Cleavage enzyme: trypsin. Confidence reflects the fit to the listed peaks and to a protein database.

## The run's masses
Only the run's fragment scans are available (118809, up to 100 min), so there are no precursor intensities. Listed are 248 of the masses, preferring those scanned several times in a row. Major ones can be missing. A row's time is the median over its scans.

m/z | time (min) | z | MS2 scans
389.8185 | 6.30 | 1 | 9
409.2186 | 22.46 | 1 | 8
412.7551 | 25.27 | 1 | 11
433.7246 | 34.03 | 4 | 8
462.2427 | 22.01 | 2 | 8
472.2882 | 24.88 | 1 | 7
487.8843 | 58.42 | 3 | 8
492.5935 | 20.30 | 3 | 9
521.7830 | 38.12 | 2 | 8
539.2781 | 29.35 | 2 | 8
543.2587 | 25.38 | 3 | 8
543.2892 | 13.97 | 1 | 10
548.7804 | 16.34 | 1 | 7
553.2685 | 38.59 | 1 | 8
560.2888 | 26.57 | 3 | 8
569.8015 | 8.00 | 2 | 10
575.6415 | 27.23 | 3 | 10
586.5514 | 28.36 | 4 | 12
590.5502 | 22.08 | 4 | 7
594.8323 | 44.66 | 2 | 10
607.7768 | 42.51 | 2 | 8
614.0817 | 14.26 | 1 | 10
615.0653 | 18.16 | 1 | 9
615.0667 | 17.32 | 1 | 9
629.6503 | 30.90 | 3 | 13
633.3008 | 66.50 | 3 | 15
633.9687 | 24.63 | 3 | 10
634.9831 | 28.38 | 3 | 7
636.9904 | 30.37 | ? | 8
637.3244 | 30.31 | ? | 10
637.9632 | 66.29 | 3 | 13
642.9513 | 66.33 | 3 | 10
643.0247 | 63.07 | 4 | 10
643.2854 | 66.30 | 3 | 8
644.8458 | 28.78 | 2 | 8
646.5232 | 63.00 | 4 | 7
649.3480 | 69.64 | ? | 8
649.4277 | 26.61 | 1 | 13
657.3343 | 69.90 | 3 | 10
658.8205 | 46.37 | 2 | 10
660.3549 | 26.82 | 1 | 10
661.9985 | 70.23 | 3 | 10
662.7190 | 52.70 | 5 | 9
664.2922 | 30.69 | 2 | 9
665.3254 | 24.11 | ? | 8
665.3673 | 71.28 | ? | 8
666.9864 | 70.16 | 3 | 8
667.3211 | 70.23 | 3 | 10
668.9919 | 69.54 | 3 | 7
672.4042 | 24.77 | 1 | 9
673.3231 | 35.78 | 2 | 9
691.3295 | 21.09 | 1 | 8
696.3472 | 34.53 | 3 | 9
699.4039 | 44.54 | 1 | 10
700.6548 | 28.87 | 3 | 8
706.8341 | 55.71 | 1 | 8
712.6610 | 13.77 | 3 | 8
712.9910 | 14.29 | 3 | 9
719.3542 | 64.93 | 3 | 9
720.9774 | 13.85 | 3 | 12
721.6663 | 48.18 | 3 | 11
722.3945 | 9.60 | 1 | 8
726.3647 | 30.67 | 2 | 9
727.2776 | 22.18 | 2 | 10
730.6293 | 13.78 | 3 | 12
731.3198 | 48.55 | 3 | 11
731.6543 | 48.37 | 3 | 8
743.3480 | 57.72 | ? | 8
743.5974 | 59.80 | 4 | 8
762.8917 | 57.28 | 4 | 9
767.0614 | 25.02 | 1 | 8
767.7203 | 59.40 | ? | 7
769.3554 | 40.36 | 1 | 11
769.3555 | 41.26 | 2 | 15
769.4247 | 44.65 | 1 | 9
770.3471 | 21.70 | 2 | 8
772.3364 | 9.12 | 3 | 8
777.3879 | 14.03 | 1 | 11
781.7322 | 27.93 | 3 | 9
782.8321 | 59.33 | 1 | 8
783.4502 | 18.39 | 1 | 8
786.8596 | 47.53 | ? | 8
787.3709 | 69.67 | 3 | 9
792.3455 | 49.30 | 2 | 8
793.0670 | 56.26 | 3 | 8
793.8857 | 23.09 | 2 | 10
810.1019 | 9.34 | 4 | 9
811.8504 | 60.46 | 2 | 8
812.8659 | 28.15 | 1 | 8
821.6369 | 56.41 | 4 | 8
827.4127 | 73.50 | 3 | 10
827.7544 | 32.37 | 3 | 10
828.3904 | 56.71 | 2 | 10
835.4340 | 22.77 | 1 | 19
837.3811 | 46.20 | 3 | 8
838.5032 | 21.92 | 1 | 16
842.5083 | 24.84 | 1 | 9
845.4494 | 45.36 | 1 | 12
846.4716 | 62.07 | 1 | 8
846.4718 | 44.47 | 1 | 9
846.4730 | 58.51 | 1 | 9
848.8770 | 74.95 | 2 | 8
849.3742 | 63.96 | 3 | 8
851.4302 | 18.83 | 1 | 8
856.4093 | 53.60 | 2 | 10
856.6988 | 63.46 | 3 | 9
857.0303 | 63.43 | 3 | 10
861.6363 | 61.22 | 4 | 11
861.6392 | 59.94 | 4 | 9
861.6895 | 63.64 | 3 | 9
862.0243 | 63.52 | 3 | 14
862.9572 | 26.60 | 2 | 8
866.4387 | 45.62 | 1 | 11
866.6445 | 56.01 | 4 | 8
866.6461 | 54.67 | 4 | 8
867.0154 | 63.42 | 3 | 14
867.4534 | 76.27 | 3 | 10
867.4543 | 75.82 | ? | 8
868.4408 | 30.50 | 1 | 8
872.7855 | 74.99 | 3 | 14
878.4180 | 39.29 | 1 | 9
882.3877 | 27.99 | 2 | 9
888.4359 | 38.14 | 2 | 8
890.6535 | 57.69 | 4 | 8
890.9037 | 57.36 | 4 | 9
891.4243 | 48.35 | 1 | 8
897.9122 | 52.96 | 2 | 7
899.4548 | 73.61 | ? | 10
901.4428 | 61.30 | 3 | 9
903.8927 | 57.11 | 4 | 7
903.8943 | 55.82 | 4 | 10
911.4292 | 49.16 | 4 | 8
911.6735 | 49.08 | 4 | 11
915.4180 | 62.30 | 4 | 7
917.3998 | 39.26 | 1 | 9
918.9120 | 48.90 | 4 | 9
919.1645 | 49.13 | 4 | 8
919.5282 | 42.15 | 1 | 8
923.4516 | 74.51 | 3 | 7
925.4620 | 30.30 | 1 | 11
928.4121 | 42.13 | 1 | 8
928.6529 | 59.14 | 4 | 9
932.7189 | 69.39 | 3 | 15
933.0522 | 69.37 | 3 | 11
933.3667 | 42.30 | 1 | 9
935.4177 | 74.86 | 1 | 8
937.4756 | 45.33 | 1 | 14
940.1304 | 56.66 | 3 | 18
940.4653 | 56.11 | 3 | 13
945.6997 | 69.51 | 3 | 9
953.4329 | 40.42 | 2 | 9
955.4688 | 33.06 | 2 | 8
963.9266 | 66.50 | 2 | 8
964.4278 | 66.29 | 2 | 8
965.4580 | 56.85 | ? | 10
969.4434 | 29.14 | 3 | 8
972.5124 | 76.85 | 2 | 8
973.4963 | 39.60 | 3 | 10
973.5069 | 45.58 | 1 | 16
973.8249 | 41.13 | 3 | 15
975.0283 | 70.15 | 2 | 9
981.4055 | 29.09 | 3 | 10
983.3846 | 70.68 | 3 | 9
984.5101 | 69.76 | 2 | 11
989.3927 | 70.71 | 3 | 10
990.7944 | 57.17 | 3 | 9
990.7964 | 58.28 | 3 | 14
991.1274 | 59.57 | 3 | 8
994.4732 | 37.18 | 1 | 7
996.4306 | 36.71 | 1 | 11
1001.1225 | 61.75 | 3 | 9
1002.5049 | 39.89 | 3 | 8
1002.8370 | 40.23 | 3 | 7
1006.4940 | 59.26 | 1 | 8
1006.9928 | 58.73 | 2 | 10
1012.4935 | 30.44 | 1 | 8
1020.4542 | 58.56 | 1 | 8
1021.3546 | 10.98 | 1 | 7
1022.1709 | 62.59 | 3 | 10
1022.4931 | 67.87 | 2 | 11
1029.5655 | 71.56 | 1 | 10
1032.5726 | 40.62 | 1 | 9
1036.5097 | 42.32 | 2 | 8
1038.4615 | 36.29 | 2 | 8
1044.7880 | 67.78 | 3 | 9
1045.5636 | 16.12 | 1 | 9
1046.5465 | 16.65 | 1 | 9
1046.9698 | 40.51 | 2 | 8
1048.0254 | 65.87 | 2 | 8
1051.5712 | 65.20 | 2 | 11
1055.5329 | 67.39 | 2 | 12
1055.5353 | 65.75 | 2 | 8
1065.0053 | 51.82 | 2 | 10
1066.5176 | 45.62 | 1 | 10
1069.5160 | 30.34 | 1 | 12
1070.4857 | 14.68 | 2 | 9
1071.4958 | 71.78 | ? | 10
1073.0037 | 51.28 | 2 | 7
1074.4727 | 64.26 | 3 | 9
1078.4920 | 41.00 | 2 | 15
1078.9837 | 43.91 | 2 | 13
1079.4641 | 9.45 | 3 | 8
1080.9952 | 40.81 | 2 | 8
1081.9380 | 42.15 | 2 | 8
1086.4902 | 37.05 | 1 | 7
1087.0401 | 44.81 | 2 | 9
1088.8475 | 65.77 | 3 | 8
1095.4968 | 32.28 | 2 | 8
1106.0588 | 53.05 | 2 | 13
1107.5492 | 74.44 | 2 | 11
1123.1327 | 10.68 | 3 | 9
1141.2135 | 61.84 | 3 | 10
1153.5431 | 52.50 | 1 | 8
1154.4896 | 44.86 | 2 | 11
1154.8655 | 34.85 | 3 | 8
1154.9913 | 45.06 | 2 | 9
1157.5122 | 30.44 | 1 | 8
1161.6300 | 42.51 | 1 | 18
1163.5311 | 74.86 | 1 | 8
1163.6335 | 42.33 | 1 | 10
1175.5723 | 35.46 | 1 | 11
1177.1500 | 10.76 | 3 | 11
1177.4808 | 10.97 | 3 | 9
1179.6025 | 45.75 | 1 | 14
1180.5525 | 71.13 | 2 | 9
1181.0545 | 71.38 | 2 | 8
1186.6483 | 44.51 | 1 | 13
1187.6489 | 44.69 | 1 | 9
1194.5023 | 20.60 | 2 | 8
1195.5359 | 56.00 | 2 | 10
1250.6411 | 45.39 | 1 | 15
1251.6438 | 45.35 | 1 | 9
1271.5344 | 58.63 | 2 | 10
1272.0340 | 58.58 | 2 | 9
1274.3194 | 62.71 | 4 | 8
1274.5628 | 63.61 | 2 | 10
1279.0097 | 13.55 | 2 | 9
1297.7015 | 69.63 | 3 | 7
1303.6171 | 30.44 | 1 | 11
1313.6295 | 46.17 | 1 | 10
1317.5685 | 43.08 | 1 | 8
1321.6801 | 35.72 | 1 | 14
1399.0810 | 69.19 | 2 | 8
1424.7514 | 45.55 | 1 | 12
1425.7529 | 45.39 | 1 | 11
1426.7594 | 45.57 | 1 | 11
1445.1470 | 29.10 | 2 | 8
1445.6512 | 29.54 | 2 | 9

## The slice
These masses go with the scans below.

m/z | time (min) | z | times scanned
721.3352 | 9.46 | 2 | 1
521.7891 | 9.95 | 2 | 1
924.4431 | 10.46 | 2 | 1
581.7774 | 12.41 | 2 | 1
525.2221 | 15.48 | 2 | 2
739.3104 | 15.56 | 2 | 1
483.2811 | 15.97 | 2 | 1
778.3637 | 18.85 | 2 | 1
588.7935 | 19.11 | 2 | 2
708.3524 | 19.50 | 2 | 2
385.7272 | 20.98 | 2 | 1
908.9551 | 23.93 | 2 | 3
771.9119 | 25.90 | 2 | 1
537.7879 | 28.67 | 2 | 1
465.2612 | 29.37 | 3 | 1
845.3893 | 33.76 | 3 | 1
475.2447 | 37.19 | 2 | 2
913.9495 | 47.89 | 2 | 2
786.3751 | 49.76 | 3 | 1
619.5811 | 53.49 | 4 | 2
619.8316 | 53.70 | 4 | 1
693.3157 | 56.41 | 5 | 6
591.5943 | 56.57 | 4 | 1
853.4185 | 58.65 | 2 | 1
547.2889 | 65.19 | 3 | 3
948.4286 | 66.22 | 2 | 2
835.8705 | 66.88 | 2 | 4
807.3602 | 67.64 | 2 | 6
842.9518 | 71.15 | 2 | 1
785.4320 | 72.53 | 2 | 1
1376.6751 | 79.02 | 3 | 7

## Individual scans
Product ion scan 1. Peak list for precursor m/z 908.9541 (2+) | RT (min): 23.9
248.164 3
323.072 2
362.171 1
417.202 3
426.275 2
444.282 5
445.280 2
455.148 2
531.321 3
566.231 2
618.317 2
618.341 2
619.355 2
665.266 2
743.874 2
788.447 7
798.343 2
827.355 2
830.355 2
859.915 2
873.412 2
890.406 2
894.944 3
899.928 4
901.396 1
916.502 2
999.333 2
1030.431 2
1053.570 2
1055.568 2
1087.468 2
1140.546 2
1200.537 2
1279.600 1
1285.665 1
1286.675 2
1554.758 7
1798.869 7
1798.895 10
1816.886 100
Explained peaks:
  916.502 y9
  1053.570 y10 +H
  362.171 b3 +DVF
  901.396 b7
  1030.431 b8 +Q(deam)
  1087.468 b9 +G
  1200.537 b10 +L
  1816.886 precursor
ID: DVFRDMHQ(deam)GLKDVGAK [0.65] / something else [0.35]

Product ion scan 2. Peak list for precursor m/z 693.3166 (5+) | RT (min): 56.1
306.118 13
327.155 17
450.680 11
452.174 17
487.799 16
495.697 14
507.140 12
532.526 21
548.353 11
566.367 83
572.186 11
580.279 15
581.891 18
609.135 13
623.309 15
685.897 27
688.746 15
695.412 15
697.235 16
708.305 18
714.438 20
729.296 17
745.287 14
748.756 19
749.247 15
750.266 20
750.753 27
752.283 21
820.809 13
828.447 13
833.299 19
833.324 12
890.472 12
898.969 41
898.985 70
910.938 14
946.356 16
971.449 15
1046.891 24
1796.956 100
Explained peaks: none
ID: no peptide assigned

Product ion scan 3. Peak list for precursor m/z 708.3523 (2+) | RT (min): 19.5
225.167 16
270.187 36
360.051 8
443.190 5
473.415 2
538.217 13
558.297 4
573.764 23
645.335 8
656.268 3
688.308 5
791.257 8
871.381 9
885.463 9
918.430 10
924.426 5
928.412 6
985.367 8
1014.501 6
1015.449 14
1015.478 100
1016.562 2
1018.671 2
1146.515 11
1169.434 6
Explained peaks:
  558.297 y5
  645.335 y6 +S
  918.430 y9 +DSA
  1015.478 y10 +P
  1146.515 y11 +M
  573.764 y11++
ID: AVVMPDSASSAQPR [0.90]

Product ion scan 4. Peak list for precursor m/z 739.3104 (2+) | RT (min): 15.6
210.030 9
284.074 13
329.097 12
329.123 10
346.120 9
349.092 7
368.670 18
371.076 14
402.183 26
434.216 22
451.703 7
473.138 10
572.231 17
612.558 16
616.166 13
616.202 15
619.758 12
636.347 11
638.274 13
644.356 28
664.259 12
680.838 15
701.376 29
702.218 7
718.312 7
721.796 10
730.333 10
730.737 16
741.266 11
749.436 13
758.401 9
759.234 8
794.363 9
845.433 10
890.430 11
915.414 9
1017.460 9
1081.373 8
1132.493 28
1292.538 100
Explained peaks:
  434.216 y3 +VC(cam)R
  644.356 y5 +PL
  701.376 y6 +G
  758.401 y7 +G
  845.433 y8 +S
  1132.493 y11 +N(deam)GD
  1292.538 y12 +C(cam)
  346.120 b3 +NAC(cam)
  329.097 b3-NH3
  616.166 b6-NH3
  702.218 b7-H2O
  759.234 b8-H2O
ID: NAC(cam)N(deam)GDSGGPLVC(cam)R [0.90]

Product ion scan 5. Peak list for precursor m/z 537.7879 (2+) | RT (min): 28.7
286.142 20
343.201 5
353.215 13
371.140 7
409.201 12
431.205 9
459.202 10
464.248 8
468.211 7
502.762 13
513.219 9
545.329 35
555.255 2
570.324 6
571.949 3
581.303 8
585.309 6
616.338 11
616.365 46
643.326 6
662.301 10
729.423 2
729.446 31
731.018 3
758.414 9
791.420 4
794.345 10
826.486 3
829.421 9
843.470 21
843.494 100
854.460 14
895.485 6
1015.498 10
Explained peaks:
  545.329 y5
  616.365 y6 +A
  729.446 y7 +I
  843.494 y8 +N
  459.202 b4
  643.326 b6 +AL
  431.205 a4
  286.142 DAV internal
ID: AC(cam)NIALDAVK [0.99]

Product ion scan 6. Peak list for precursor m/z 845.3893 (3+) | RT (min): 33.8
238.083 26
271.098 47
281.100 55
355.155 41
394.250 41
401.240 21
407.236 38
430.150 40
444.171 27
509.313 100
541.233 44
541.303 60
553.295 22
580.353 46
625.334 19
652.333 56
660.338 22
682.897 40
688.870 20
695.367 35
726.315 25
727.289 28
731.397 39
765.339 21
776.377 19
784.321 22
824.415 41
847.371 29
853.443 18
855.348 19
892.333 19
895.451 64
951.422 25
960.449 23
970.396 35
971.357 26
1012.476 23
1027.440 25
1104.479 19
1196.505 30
Explained peaks:
  509.313 y5
  580.353 y6 +A
  695.367 y7 +D
  895.451 y9 +AE
  541.303 b5
  824.415 b8 +EGP
  394.250 y4-H2O
  847.371 y18-NH3++
  652.333 b6-H2O
ID: EQLLGEGPEAGADADADAEDAPPPAK [0.60] / something else [0.40]

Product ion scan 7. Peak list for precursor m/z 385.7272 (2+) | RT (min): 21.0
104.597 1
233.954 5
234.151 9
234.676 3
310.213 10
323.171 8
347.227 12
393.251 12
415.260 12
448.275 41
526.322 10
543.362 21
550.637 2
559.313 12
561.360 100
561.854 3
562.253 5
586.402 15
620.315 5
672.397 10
Explained peaks:
  347.227 y3 +VTK
  448.275 y4 +T
  323.171 b3 +QPP
ID: QPPTVTK [0.75] / something else [0.25]

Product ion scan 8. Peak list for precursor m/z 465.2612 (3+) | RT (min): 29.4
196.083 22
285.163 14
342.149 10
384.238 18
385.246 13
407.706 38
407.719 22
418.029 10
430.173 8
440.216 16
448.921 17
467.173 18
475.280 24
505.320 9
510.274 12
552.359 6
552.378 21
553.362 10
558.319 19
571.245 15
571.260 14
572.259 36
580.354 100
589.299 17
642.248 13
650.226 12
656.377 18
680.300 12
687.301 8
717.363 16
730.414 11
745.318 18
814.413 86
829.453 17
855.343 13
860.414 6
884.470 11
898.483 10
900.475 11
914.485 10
Explained peaks:
  589.299 y5
  717.363 y6 +Q
  814.413 y7 +P
  407.706 y7++
  285.163 b2 +RQ
  384.238 b3 +V
  580.354 b5 +PV
  552.359 a5
ID: RQVPVPQDVMPK [0.75] / something else [0.25]

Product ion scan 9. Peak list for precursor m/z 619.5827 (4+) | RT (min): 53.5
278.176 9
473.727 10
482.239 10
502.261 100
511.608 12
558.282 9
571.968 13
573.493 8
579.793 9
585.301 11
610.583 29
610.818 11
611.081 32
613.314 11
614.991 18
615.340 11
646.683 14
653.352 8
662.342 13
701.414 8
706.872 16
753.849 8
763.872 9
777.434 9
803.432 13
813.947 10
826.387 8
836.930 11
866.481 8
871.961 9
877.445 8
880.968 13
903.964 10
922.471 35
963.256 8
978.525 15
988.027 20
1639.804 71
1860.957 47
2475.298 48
Explained peaks:
  502.261 y4
  615.340 y5 +L
  803.432 y7 +ST
  836.930 b15++
  1860.957 b17 +ST
  978.525 b9-H2O
  871.961 b16-NH3++
  922.471 b17-NH3++
  2475.298 precursor
ID: FSNPRPSPIDHTPLLSTLPETR [0.60] / something else [0.40]

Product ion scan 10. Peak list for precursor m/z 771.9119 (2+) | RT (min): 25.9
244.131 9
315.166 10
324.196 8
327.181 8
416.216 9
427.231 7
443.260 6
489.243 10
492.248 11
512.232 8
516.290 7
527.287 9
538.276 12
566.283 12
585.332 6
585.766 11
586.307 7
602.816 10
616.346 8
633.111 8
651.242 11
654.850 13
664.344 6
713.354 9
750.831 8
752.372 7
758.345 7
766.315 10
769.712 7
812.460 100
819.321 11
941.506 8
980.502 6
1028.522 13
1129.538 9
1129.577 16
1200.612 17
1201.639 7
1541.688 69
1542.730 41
Explained peaks:
  616.346 y6
  812.460 y8 +PV
  941.506 y9 +E
  1028.522 y10 +S
  1129.577 y11 +T
  1200.612 y12 +A
  527.287 y5-H2O
  713.354 b8-H2O
  980.502 b11-H2O
  315.166 TAAA internal
ID: VTAAATSEPVAEAVAR [0.90]

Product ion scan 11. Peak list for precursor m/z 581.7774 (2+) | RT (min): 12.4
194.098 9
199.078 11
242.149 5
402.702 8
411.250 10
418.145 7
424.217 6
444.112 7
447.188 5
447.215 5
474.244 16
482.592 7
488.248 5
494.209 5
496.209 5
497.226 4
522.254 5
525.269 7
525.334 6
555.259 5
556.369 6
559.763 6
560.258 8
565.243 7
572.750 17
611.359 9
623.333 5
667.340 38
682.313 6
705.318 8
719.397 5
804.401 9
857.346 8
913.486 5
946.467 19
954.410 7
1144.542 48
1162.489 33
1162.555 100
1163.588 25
Explained peaks:
  667.340 y5
  804.401 y6 +H
  402.702 y6++
  946.467 y8 +AA
  496.209 b5
  857.346 b8-H2O
ID: ESAAHDYTLR [0.50] / something else [0.50]

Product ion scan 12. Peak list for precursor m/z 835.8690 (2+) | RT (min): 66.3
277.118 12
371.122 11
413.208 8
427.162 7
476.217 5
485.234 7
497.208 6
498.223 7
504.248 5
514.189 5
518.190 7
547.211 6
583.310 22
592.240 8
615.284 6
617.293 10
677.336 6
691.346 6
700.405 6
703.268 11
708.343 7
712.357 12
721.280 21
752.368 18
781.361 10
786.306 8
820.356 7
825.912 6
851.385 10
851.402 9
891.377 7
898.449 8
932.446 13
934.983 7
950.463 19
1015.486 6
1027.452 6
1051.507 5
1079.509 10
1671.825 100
Explained peaks:
  277.118 y3 +SNG
  592.240 y5 +WE
  721.280 y6 +E
  820.356 y7 +V
  891.377 y8 +A
  851.385 b8
  950.463 b9 +V
  1079.509 b10 +E
  703.268 y6-H2O
  932.446 b9-H2O
  1051.507 a10
  583.310 PSDIAV internal
ID: GFYPSDIAVEWESNG [0.90]

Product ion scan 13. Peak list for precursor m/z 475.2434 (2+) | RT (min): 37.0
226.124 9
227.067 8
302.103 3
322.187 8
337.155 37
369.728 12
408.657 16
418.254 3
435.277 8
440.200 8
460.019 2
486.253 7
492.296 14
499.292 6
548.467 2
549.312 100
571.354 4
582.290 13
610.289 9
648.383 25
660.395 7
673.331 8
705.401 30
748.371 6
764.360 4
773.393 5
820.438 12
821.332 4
Explained peaks:
  322.187 y2 +FR
  435.277 y3 +L
  492.296 y4 +G
  549.312 y5 +G
  648.383 y6 +V
  705.401 y7 +G
  820.438 y8 +D
  302.103 b3 +EDG
  227.067 b2-H2O
  610.289 b7-H2O
ID: EDGVGGLFR [0.99]

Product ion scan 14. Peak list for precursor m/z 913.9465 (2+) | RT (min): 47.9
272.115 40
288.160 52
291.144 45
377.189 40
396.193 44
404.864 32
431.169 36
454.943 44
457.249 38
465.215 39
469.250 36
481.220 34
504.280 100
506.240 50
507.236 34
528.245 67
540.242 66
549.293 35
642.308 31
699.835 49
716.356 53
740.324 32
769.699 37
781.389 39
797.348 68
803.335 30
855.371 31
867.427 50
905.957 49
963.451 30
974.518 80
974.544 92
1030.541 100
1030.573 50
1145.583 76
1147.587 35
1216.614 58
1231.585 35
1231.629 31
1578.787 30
Explained peaks:
  504.280 y5
  1030.541 y11
  1145.583 y12 +D
  1216.614 y13 +A
  716.356 y16++ +GSA
  1578.787 y17 +F
  396.193 b3 +FTF
  540.242 b5 +GS
  797.348 b8 +AAD
  781.389 y17-NH3++
ID: FTFGSAADGPTASLGSNVK [0.90]

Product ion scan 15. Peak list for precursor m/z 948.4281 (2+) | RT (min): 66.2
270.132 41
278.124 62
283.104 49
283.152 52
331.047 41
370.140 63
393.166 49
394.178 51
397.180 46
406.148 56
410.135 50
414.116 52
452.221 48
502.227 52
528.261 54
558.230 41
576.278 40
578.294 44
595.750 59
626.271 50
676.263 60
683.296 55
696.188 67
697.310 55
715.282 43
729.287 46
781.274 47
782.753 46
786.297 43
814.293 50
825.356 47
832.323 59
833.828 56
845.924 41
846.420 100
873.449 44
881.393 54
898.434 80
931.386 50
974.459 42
Explained peaks:
  502.227 y5
  397.180 y4-H2O
ID: GFYPSDIAVEWESNGQP [0.60] / something else [0.40]

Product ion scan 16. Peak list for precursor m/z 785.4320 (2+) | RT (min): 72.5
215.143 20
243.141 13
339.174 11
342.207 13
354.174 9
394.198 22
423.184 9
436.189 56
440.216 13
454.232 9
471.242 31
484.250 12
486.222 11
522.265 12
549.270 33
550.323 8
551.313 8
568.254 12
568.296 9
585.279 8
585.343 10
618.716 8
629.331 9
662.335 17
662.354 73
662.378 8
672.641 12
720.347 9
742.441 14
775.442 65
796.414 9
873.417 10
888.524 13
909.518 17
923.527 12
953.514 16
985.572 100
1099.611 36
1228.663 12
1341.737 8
Explained peaks:
  436.189 y3 +C(cam)EK
  549.270 y4 +I
  662.354 y5 +L
  775.442 y6 +I
  888.524 y7 +L
  985.572 y8 +P
  1099.611 y9 +N
  550.323 y9++
  1228.663 y10 +E
  1341.737 y11 +L
  342.207 b3 +VEL
  471.242 b4 +E
  585.279 b5 +N
  662.378 y11-H2O++
  568.254 b5-NH3
  454.232 LENP internal
  486.222 ELEN internal
ID: VELENPLILIC(cam)EK [0.99]

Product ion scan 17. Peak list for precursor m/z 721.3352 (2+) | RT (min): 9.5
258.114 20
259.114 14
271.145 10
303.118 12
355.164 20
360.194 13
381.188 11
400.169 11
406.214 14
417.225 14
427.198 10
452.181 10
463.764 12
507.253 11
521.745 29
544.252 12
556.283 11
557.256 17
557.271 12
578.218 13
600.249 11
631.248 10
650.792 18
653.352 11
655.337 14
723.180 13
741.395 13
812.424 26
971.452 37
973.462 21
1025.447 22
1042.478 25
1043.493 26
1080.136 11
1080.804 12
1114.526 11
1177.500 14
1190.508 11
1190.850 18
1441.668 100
Explained peaks:
  360.194 y3 +ANR
  417.225 y4 +G
  653.352 y6 +VH
  406.214 y8++ +AS
  971.452 y9 +C(cam)
  1042.478 y10 +A
  521.745 y10++
  557.271 y11++ +A
  631.248 b7
  1025.447 b11
  1441.668 precursor
  381.188 SVHG internal
ID: AAGEAAC(cam)ASVHGANR [0.99]

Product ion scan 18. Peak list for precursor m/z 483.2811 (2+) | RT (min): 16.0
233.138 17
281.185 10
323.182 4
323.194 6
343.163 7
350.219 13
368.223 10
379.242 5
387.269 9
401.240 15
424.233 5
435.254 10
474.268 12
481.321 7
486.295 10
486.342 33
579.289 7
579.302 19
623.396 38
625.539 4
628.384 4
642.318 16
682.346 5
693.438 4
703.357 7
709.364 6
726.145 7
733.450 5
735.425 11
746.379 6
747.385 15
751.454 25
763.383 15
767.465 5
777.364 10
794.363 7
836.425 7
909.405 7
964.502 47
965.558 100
Explained peaks:
  387.269 y3 +IVR
  486.342 y4 +V
  623.396 y5 +H
  751.454 y6 +Q
  343.163 b3 +DVQ
  579.289 b5 +HV
  474.268 precursor-H2O++
  350.219 HVI internal
ID: DVQHVIVR [0.98]

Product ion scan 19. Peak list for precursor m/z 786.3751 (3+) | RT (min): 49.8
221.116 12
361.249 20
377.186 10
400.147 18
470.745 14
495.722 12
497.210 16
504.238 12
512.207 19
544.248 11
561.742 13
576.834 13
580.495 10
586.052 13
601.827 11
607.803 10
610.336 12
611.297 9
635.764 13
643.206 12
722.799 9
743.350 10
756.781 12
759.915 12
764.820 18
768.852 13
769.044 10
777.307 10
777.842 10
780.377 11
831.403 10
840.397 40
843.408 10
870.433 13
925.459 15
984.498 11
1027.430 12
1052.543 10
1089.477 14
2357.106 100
Explained peaks:
  840.397 y7
  1052.543 y9 +LV
  870.433 y15++
  984.498 y17++ +EV
  743.350 y19+++ +ME
  1089.477 b9
  780.377 precursor-H2O+++
  2357.106 precursor
ID: EMEEVNKQTSELVFDHLHAT [0.90]

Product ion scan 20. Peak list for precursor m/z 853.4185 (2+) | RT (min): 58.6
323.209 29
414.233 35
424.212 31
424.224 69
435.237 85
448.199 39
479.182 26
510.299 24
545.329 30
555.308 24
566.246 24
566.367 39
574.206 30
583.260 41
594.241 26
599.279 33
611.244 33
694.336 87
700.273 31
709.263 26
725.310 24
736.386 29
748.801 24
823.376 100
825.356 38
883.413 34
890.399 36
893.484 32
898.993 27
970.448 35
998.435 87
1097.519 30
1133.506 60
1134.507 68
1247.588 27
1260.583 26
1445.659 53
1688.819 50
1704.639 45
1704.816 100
Explained peaks:
  435.237 y3 +PYR
  694.336 y5 +QM
  823.376 y6 +E
  970.448 y7 +F
  1133.506 y8 +Y
  736.386 b7
  555.308 b6-H2O
  424.224 IYF internal
  1134.507 y8 isotope
ID: ISATSIYFEQMPYR [0.90]

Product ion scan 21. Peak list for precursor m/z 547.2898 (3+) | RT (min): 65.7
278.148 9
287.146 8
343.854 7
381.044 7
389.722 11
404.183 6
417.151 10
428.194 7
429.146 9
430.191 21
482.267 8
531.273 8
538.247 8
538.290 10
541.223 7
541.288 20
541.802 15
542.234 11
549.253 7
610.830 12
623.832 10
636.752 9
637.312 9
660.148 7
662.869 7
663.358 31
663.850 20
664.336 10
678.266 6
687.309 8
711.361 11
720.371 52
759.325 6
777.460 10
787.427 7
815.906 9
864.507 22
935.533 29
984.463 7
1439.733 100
Explained peaks:
  777.460 y6
  864.507 y7 +S
  935.533 y8 +A
  541.802 y9++ +F
  663.358 y11++ +N(deam)Q
  1439.733 y12 +N
  720.371 y12++
  430.191 b4
  711.361 y12-H2O++
  541.223 b5-NH3
  687.309 b6-H2O
  759.325 b7-NH3
  541.288 precursor-H2O+++
ID: SLNN(deam)QFASFIDKVR [0.75] / SLN(deam)NQFASFIDKVR [0.15] / SLNNQ(deam)FASFIDKVR [0.05]
Localization is not certain.

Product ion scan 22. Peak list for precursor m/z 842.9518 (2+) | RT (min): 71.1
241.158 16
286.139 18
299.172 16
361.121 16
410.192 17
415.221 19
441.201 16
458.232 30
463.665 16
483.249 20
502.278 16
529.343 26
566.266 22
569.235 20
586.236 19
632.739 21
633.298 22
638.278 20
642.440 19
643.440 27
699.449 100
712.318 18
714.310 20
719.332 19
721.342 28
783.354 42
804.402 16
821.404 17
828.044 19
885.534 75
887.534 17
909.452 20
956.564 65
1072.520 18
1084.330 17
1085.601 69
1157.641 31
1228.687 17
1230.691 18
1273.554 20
Explained peaks:
  529.343 y4
  642.440 y5 +L
  699.449 y6 +G
  885.534 y7 +W
  956.564 y8 +A
  1085.601 y9 +E
  458.232 b4
  441.201 b4-NH3
  712.318 b7-NH3
  783.354 b8-NH3
  299.172 GLQ internal
ID: TINEAAEAWGLQILR [0.99]

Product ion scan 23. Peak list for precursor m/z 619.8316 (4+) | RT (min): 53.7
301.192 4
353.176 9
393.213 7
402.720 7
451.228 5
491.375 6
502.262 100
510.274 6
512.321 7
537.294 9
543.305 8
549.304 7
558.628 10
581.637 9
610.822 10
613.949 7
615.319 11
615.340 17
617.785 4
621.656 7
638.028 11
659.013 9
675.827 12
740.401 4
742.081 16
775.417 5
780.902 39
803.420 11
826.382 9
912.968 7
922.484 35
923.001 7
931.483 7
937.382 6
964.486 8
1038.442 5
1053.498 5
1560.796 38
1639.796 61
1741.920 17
Explained peaks:
  502.262 y4
  615.340 y5 +L
  803.420 y7 +ST
  740.401 y13++
  675.827 b12++
  1560.796 b14 +PL
  780.902 b14++
  558.628 b15+++ +L
  931.483 b17++ +ST
  659.013 b18+++ +L
  393.213 y7-H2O++
  922.484 b17-H2O++
  615.319 precursor-H2O++++
ID: FSN(deam)PRPSPIDHTPLLSTLPETR [0.70] / something else [0.30]

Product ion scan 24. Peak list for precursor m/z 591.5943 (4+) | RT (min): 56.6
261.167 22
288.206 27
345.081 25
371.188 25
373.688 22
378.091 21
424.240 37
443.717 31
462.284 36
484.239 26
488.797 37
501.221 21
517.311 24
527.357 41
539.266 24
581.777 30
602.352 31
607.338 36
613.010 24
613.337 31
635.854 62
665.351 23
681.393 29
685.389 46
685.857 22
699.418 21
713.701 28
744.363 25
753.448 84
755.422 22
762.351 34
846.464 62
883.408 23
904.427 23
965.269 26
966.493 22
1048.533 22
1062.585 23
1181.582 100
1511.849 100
Explained peaks:
  635.854 y12++
  424.240 y12+++
  685.389 y13++ +V
  1511.849 y15 +AA
  613.010 y18+++ +PEV
  527.357 b5
  753.448 b7 +PE
  462.284 b9++ +VA
  488.797 b10-H2O++
ID: KVLVSPEVAAVPLKDVDGQLASK [0.90]

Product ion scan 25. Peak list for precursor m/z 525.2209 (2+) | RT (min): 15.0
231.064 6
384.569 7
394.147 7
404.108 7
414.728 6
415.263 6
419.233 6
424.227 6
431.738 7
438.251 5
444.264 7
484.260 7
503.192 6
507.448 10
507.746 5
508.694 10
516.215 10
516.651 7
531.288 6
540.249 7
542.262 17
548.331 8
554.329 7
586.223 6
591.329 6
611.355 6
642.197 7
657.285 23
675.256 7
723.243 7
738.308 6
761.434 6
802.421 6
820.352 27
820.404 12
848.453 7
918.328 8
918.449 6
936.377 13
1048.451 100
Explained peaks:
  542.262 y4
  657.285 y5 +D
  820.352 y6 +Y
  723.243 b6-NH3
  516.215 precursor-H2O++
ID: NDYDTMYK [0.90]

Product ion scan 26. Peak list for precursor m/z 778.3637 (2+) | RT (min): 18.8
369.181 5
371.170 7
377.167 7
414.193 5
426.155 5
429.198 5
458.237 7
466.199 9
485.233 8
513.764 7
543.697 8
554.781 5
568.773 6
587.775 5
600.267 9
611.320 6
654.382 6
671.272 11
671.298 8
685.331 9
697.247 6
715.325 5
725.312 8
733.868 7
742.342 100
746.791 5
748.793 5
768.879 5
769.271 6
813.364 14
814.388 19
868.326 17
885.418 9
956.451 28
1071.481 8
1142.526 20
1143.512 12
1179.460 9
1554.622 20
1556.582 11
Explained peaks:
  458.237 y4
  814.388 y8
  885.418 y9 +A
  956.451 y10 +A
  1071.481 y11 +D
  1142.526 y12 +A
  685.331 y14++ +VQ
  414.193 b4
  485.233 b5 +A
  600.267 b6 +D
  671.298 b7 +A
  742.342 b8 +A
  813.364 b9 +A
  725.312 b8-NH3
ID: ADVQADAAAPMGGPER [0.99]

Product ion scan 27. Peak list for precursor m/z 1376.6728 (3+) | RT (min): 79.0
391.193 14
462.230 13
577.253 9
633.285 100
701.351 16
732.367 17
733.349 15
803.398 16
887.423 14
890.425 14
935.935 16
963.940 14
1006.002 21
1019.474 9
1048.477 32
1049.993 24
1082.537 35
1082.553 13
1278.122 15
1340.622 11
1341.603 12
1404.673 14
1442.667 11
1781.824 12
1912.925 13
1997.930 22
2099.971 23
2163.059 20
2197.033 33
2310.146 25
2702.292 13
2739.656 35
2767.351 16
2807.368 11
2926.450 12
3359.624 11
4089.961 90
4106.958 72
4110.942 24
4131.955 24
Explained peaks:
  1341.603 y11
  1442.667 y12 +T
  1278.122 y24++
  2702.292 y25 +F
  391.193 b3 +VYQ
  577.253 b5-H2O
ID: VYQGM(ox)LALYSRQFAAAADLLLDSTATFTASELFPYSR plus an aluminium ion in place of three protons (+23.958 Da), site not determined [0.40] / something else [0.60]

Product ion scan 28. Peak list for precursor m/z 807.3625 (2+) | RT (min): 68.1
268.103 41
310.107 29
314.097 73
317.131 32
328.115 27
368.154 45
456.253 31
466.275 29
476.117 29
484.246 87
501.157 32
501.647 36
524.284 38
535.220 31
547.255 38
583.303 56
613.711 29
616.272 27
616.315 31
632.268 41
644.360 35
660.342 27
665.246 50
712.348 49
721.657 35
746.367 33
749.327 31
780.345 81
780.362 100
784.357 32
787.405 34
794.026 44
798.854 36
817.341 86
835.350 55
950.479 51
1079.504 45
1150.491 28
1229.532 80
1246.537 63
Against scan 12, the neutral mass is about 57.01 Da lighter. The peaks in common include scan 12's b9 and b10. Moved by the same mass: that scan's y5 to 535.220 (y4 here).
Explained peaks:
  535.220 y4
  1246.537 y11
  368.154 b3 +GFY
  780.362 b7
  950.479 b9 +AV
  1079.504 b10 +E
  817.341 y7-NH3
  1229.532 y11-NH3
  798.854 precursor-NH3++
ID: GFYPSDIAVEWESN [0.50] / something else [0.50]

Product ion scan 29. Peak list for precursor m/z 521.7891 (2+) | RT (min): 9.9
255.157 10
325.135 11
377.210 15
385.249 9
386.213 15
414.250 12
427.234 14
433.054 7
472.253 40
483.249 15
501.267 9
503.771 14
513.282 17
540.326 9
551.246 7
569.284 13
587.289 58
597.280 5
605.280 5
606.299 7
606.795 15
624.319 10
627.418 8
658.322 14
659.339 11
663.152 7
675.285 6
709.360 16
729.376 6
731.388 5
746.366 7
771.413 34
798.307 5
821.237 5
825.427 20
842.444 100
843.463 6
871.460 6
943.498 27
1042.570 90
Explained peaks:
  587.289 y5
  658.322 y6 +A
  771.413 y7 +L
  386.213 y7++
  842.444 y8 +A
  943.498 y9 +T
  472.253 y9++
  385.249 b4
  569.284 y5-H2O
  377.210 y7-H2O++
  825.427 y8-NH3
  513.282 precursor-NH3++
  1042.570 precursor
ID: VTALASHTSR [0.99]

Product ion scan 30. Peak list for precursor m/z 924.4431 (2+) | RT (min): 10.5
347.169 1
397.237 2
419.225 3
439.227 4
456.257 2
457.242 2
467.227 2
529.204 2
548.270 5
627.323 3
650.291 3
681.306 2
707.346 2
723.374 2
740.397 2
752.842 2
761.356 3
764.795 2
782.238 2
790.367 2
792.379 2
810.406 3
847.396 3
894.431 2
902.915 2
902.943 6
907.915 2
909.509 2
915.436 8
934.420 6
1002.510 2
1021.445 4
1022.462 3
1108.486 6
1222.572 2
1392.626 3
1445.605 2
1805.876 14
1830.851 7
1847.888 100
Explained peaks:
  419.225 y4
  548.270 y5 +E
  790.367 y7 +NQ
  847.396 y8 +G
  934.420 y9 +S
  1021.445 y10 +S
  1108.486 y11 +S
  1392.626 y14 +GNL
  456.257 b4
  627.323 b6 +GN
  740.397 b7 +L
  439.227 b4-NH3
  723.374 b7-NH3
  810.406 b8-NH3
  915.436 precursor-H2O++
  1847.888 precursor
ID: LGR(cit)QGNLSSSGNQEGSQK [0.98]

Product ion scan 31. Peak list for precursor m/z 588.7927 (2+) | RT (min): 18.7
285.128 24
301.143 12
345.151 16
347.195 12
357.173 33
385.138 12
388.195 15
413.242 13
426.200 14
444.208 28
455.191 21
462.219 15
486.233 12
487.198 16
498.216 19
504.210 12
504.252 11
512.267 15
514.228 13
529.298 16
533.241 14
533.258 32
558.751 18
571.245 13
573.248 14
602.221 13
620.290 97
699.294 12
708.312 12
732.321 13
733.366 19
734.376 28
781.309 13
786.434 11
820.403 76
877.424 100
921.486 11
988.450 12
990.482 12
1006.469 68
Explained peaks:
  347.195 y3 +EAK
  462.219 y4 +D
  533.258 y5 +A
  620.290 y6 +S
  733.366 y7 +L
  820.403 y8 +S
  877.424 y9 +G
  1006.469 y10 +E
  357.173 b4
  444.208 b5 +S
  988.450 y10-H2O
  426.200 b5-H2O
ID: GLEGSLSADEAK [0.99]

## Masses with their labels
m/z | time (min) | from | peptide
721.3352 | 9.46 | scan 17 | AAGEAAC(cam)ASVHGANR
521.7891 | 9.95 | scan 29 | VTALASHTSR
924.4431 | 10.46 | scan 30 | LGR(cit)QGNLSSSGNQEGSQK
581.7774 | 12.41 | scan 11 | ESAAHDYTLR (uncertain)
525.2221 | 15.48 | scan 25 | NDYDTMYK
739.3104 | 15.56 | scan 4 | NAC(cam)N(deam)GDSGGPLVC(cam)R
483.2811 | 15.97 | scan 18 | DVQHVIVR
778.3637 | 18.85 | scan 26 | ADVQADAAAPMGGPER
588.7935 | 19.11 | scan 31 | GLEGSLSADEAK
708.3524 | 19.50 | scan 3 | AVVMPDSASSAQPR
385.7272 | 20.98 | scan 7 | QPPTVTK (uncertain)
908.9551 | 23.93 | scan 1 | DVFRDMHQ(deam)GLKDVGAK (uncertain)
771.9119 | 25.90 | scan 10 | VTAAATSEPVAEAVAR
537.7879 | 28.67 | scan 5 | AC(cam)NIALDAVK
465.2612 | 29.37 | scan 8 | RQVPVPQDVMPK (uncertain)
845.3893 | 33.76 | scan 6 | EQLLGEGPEAGADADADAEDAPPPAK (uncertain)
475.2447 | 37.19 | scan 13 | EDGVGGLFR
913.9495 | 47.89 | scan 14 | FTFGSAADGPTASLGSNVK
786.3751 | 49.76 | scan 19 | EMEEVNKQTSELVFDHLHAT
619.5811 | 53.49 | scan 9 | FSNPRPSPIDHTPLLSTLPETR (uncertain)
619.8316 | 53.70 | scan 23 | FSN(deam)PRPSPIDHTPLLSTLPETR (uncertain)
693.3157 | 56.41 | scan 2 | unassigned
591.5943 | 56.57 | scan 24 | KVLVSPEVAAVPLKDVDGQLASK
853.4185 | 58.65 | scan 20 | ISATSIYFEQMPYR
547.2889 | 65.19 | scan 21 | SLNN(deam)QFASFIDKVR (site uncertain)
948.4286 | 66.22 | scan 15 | GFYPSDIAVEWESNGQP (uncertain)
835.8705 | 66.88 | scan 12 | GFYPSDIAVEWESNG
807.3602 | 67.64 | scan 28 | GFYPSDIAVEWESN (uncertain)
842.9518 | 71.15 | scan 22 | TINEAAEAWGLQILR
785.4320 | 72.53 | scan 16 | VELENPLILIC(cam)EK
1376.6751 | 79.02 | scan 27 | VYQGM(ox)LALYSRQFAAAADLLLDSTATFTASELFPYSR + an aluminium ion in place of three protons (+23.958 Da) (site open) (only a guess)